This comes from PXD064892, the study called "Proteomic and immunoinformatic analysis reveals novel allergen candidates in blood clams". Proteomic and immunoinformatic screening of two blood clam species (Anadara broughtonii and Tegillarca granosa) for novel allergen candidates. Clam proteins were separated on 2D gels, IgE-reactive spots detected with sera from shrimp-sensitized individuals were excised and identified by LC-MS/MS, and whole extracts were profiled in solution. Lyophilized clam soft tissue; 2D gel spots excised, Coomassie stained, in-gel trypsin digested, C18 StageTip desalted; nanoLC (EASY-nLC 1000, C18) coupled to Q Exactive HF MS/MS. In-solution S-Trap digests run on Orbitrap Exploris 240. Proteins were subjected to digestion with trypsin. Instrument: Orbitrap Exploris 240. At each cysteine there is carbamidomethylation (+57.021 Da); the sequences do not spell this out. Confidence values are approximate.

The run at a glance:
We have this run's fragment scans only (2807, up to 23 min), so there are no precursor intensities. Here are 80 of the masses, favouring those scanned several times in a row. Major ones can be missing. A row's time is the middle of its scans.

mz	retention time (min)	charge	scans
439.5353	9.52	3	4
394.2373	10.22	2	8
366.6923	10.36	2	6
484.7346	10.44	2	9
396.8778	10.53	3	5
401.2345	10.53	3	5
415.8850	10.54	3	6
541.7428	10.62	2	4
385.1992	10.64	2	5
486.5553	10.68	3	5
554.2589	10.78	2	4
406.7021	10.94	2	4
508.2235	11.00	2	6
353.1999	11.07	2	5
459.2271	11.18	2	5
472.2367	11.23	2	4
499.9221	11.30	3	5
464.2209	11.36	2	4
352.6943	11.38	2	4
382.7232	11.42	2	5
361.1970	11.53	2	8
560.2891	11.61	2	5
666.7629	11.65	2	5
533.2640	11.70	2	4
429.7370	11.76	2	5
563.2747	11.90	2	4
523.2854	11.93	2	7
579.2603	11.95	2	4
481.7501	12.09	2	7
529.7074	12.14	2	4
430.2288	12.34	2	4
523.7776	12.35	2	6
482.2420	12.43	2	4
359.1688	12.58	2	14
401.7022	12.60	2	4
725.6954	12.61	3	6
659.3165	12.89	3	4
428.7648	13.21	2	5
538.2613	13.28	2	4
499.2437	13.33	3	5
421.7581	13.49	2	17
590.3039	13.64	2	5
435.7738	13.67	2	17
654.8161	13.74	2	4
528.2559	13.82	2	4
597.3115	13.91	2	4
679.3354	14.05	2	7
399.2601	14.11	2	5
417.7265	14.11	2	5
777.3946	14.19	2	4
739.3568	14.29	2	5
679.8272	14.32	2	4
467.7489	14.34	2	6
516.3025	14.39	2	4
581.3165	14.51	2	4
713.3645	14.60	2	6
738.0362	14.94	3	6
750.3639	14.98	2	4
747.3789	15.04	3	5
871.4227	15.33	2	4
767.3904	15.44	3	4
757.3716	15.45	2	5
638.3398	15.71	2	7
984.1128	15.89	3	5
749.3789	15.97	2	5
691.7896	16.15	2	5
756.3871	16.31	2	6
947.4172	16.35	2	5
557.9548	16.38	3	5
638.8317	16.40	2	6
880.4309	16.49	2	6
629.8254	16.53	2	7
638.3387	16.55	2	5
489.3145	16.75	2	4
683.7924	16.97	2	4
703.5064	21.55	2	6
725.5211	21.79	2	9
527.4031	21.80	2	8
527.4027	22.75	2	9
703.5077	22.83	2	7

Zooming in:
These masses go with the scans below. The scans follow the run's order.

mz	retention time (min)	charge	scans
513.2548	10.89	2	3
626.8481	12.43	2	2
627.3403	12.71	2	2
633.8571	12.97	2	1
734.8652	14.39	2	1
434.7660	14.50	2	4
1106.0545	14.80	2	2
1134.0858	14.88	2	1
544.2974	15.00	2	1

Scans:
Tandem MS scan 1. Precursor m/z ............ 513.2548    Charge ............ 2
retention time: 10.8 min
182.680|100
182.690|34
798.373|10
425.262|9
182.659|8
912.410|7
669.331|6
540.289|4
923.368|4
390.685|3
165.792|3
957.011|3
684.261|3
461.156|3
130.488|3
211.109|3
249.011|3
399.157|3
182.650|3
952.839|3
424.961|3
Explained peaks: y3 at 425.262; y4 at 540.289; y5 at 669.331; y6 at 798.373; y7 at 912.410; y6-H2O++ at 390.685; b2-NH3 at 211.109
Best match: INEEDHLR
Probability: 99%

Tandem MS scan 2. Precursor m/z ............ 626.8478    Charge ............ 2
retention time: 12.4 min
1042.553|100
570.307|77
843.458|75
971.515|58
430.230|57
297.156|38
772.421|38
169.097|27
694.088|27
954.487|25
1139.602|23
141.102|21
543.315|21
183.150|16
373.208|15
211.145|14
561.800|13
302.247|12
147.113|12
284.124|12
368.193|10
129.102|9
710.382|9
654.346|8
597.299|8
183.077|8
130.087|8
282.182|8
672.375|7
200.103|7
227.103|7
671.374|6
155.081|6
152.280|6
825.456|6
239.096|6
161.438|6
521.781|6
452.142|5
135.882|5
Explained peaks: y1 at 147.113; y3 at 373.208; y4 at 430.230; y5 at 543.315; y6 at 671.374; y7 at 772.421; y8 at 843.458; y9 at 971.515; y10 at 1042.553; y10++ at 521.781; y11 at 1139.602; y11++ at 570.307; b2 at 211.145; b3 at 282.182; b7 at 710.382; y1-H2O at 129.102; y1-NH3 at 130.087; y6-NH3 at 654.346; y9-NH3 at 954.487; y11-NH3++ at 561.800; a2 at 183.150; internal-PA-CO at 141.102; internal-GP at 155.081; internal-PA at 169.097; internal-AQ at 200.103; internal-PE at 227.103; internal-GPE at 284.124; internal-PAQ at 297.156; internal-PAQA at 368.193; internal-PAQATQ at 597.299
Best match: IPAQATQLGPEK
Probability: 99%

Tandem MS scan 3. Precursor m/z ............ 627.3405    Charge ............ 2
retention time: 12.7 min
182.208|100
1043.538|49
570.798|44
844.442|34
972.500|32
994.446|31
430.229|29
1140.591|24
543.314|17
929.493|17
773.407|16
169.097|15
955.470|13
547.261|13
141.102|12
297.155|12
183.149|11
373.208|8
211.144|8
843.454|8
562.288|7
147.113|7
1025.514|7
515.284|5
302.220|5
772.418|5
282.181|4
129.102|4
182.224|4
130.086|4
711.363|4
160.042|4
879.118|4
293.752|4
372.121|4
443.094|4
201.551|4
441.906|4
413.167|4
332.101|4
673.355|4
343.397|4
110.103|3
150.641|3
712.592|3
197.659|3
Relative to scan 2, this peptide measures about 0.99 Da heavier. Shared peaks include that scan's b2, b3, y1, y3, y4 and y5. Moved by the same mass: scan 2's b7 to 711.363, y7 to 773.407, y8 to 844.442, y9 to 972.500, y10 to 1043.538.
Explained peaks: y1 at 147.113; y3 at 373.208; y4 at 430.229; y5 at 543.314; y7 at 773.407; y8 at 844.442; y9 at 972.500; y10 at 1043.538; y11 at 1140.591; y11++ at 570.798; b2 at 211.144; b3 at 282.181; b7 at 711.363; y1-H2O at 129.102; y1-NH3 at 130.086; y9-NH3 at 955.470; y11-NH3++ at 562.288; a2 at 183.149; internal-PA-CO at 141.102; internal-PA at 169.097; internal-PAQ at 297.155
Best match: IPAQATQ[Deamidated]LGPEK
Probability: 90%

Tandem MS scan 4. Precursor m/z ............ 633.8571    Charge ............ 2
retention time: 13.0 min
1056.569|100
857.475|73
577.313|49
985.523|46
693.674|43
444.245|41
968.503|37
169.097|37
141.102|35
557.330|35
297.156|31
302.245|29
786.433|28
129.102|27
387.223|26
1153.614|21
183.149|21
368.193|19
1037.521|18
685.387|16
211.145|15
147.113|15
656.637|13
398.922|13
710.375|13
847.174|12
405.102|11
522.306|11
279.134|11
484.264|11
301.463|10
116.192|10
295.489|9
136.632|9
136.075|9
Against scan 2, this peptide measures about 14.02 Da heavier. Shared peaks include scan 2's b2, b7 and y1. Moved by the same mass: that scan's y3 to 387.223, y4 to 444.245, y5 to 557.330, y6 to 685.387, y7 to 786.433.
Explained peaks: y1 at 147.113; y3 at 387.223; y4 at 444.245; y5 at 557.330; y6 at 685.387; y7 at 786.433; y8 at 857.475; y9 at 985.523; y10 at 1056.569; y11 at 1153.614; y11++ at 577.313; b2 at 211.145; b7 at 710.375; y1-H2O at 129.102; y9-NH3 at 968.503; y9-H2O++ at 484.264; a2 at 183.149; internal-PA-CO at 141.102; internal-PA at 169.097; internal-PAQ at 297.156; internal-PAQA at 368.193
Best match: IPAQATQLGPE[Methyl]K
Probability: 90%

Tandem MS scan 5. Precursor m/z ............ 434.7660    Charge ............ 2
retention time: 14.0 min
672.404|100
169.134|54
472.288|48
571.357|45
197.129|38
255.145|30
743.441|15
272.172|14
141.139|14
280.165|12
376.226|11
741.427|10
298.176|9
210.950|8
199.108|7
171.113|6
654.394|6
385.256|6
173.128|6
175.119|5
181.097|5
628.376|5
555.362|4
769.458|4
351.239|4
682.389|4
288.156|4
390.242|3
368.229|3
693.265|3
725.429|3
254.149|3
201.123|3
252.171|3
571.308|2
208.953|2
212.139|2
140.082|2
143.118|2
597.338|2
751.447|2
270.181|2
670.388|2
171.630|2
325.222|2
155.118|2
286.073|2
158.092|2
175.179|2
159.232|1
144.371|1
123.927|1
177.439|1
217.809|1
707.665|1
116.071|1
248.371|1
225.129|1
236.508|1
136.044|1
Explained peaks: y1 at 175.119; y3 at 385.256; y6 at 672.404; y7 at 769.458; b2 at 197.129; y1-NH3 at 158.092; y3-NH3 at 368.229; y6-H2O at 654.394; y7-H2O at 751.447; y7-H2O++ at 376.226; a2 at 169.134; internal-SL-CO at 173.128; internal-SL at 201.123; internal-SLP-H2O at 280.165; internal-SSL at 288.156; internal-SLP at 298.176
Best match: [Dimethyl]-APSSLPLR
Probability: 50%
Alternative assignments: LSPVISPR 10%; [Dimethyl]-APSSLLPR 5%

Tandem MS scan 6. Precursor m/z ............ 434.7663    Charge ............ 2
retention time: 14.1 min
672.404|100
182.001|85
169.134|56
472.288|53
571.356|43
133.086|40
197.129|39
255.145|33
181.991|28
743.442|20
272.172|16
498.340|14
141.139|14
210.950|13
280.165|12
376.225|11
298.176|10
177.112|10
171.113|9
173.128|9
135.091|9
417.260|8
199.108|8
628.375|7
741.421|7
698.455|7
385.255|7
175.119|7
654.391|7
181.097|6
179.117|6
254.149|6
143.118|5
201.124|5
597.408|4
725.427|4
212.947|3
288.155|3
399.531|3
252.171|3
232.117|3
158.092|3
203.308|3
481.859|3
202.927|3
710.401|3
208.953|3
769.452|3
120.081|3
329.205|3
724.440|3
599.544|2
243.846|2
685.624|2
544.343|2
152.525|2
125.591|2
Explained peaks: y1 at 175.119; y2 at 272.172; y3 at 385.255; y4 at 498.340; y1-NH3 at 158.092; y2-NH3 at 255.145
Best match: LQELLPR
Probability: 50%
Alternative assignments: LSPVISPR 15%

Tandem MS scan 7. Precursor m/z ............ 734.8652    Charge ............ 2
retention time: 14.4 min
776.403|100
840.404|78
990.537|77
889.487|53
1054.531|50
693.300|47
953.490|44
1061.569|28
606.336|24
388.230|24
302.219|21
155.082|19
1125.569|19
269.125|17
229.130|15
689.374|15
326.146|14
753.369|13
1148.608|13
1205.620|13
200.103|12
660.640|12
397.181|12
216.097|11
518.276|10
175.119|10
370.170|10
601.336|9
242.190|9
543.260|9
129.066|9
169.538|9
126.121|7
Explained peaks: y1 at 175.119; y4 at 388.230; y6 at 606.336; y7 at 753.369; y8 at 840.404; y9 at 953.490; y10 at 1054.531; y11 at 1125.569; b2 at 129.066; b3 at 200.103; y2-NH3 at 229.130; y5-NH3 at 518.276; y7-CH4SO at 689.374; y8-CH4SO at 776.403; y9-CH4SO at 889.487; y10-CH4SO at 990.537; y11-CH4SO at 1061.569; y12-CH4SO at 1148.608; y13-CH4SO at 1205.620; b5-H2O at 326.146; b6-H2O at 397.181; internal-AGS at 216.097
Best match: AGAGSATLSM[Oxidation]AFAAAR
Probability: 80%

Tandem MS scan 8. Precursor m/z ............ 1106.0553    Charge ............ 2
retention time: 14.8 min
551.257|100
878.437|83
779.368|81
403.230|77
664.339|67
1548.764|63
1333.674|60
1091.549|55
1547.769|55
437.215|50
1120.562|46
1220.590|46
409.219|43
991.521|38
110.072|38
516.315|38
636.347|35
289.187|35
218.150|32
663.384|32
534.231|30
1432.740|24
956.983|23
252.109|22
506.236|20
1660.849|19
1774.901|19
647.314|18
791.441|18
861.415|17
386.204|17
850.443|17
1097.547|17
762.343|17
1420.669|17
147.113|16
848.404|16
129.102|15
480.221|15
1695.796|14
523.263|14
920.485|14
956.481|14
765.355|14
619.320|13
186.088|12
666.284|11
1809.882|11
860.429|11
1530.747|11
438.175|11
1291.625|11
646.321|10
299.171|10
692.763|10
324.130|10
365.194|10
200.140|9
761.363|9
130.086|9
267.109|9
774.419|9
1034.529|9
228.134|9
Explained peaks: y1 at 147.113; y2 at 218.150; y3 at 289.187; y4 at 403.230; y5 at 516.315; y6 at 663.384; y7 at 791.441; y8 at 920.485; y9 at 1034.529; y10 at 1091.549; y11 at 1220.590; y12 at 1333.674; y13 at 1432.740; y14 at 1547.769; y15 at 1660.849; y16 at 1774.901; y17++ at 956.481; b4 at 437.215; b5 at 551.257; b6 at 664.339; b7 at 779.368; b8 at 878.437; b9 at 991.521; b10 at 1120.562; b12 at 1291.625; b12++ at 646.321; b13 at 1420.669; b15 at 1695.796; b15++ at 848.404; y1-H2O at 129.102; y1-NH3 at 130.086; y2-H2O at 200.140; y4-NH3 at 386.204; y7-NH3 at 774.419; b5-NH3 at 534.231; b6-NH3 at 647.314; b7-H2O at 761.363; b7-NH3 at 762.343; b8-H2O at 860.429; b8-NH3 at 861.415; a4 at 409.219; a5 at 523.263; a6 at 636.347; a8 at 850.443; p-NH3++ at 1097.547; internal-NA at 186.088; internal-NI at 228.134; internal-HN at 252.109; internal-EH at 267.109; internal-INA at 299.171; internal-GEH at 324.130; internal-HNI at 365.194; internal-GEHN at 438.175; internal-HNID at 480.221; imm(H) at 110.072; y17++ 13C at 956.983; y14 13C at 1548.764
Best match: LGEHNIDVLEGNEQFINAAK
Probability: 99%

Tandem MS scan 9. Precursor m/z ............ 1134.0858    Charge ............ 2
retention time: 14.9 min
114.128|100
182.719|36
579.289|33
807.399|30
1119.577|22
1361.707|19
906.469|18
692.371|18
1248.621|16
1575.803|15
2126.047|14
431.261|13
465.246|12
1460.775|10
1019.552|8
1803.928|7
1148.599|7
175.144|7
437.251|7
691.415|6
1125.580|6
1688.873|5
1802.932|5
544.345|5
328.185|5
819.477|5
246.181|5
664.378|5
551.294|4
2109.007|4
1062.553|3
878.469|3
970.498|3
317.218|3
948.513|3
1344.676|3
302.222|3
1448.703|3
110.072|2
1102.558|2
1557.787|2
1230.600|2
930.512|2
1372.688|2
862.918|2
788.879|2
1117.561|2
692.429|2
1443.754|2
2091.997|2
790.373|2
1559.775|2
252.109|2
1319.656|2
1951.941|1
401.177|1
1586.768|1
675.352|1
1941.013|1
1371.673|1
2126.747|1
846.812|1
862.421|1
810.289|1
Explained peaks: y1 at 175.144; y2 at 246.181; y3 at 317.218; y4 at 431.261; y5 at 544.345; y6 at 691.415; y7 at 819.477; y8 at 948.513; y9 at 1062.553; y10 at 1119.577; y11 at 1248.621; y12 at 1361.707; y13 at 1460.775; y14 at 1575.803; y15 at 1688.873; y16 at 1802.932; y17++ at 970.498; y19 at 2126.047; b3 at 328.185; b4 at 465.246; b5 at 579.289; b6 at 692.371; b7 at 807.399; b8 at 906.469; b9 at 1019.552; b10 at 1148.599; b12 at 1319.656; b13 at 1448.703; b14++ at 788.879; b15++ at 862.421; y8-H2O at 930.512; y10-NH3 at 1102.558; y10-H2O++ at 551.294; y12-NH3 at 1344.676; y13-NH3 at 1443.754; y14-H2O at 1557.787; y19-NH3 at 2109.007; b6-NH3 at 675.352; b7-NH3 at 790.373; a1 at 114.128; a4 at 437.251; a6 at 664.378; a8 at 878.469; p-NH3++ at 1125.580; internal-HN at 252.109; imm(H) at 110.072; b15++ 13C at 862.918; y16 13C at 1803.928
Best match: [Dimethyl]-LGEHNIDVLEGNEQFINAAK[Dimethyl]
Probability: 90%

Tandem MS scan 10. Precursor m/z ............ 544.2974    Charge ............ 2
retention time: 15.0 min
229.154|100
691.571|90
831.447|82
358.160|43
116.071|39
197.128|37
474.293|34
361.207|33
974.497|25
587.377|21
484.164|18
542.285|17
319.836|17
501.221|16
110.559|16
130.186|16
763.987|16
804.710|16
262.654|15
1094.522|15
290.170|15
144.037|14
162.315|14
Explained peaks: y2 at 290.170; y3 at 361.207; y4 at 474.293; y5 at 587.377; y7 at 831.447; y8 at 974.497; b4 at 501.221; a2 at 229.154; internal-DEL at 358.160
Best match: LE[Methyl]DELLAE[Methyl]K
Probability: 90%

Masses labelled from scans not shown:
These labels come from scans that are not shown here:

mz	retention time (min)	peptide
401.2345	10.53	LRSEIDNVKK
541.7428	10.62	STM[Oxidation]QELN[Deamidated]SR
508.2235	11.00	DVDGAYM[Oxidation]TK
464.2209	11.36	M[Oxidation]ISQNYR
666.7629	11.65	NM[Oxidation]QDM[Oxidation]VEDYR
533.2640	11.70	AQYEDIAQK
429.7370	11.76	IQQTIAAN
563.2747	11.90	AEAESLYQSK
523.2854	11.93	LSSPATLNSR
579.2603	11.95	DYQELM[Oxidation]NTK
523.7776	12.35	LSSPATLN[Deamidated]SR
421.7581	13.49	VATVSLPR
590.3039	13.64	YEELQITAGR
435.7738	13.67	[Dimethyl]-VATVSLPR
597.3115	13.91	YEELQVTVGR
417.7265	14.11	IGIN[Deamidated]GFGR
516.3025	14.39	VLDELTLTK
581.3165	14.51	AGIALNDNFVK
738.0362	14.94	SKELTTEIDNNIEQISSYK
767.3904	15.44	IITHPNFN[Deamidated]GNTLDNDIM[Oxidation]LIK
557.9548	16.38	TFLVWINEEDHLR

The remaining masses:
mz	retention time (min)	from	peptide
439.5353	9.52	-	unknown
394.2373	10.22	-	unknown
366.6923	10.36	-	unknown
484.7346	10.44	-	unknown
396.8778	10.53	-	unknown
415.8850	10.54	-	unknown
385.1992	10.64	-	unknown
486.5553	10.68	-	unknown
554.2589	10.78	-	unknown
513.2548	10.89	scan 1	INEEDHLR
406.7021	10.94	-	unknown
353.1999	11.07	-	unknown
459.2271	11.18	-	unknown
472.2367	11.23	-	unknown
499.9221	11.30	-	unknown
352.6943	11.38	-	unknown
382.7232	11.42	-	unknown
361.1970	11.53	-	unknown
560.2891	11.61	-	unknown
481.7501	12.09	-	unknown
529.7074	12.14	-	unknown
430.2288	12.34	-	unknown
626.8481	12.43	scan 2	IPAQATQLGPEK
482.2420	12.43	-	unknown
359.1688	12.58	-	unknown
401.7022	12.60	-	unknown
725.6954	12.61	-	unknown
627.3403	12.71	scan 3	IPAQATQ[Deamidated]LGPEK
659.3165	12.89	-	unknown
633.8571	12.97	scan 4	IPAQATQLGPE[Methyl]K
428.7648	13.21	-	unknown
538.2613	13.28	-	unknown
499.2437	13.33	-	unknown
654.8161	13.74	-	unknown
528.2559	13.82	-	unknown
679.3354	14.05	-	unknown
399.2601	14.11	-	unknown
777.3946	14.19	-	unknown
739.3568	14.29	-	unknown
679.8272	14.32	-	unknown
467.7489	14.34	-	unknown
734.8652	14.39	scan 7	AGAGSATLSM[Oxidation]AFAAAR (uncertain)
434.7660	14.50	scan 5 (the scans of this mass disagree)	[Dimethyl]-APSSLPLR (uncertain)
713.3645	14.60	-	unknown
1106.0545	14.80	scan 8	LGEHNIDVLEGNEQFINAAK
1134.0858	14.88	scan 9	[Dimethyl]-LGEHNIDVLEGNEQFINAAK[Dimethyl]
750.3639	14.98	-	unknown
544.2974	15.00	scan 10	LE[Methyl]DELLAE[Methyl]K
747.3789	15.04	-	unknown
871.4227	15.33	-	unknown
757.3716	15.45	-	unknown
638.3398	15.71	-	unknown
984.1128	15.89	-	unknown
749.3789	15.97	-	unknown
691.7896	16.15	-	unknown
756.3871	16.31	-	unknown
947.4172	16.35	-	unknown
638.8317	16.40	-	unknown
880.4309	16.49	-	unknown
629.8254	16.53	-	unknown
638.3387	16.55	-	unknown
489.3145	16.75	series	probably an ethoxylated polymer, one of a series 44.026 Da apart in neutral mass
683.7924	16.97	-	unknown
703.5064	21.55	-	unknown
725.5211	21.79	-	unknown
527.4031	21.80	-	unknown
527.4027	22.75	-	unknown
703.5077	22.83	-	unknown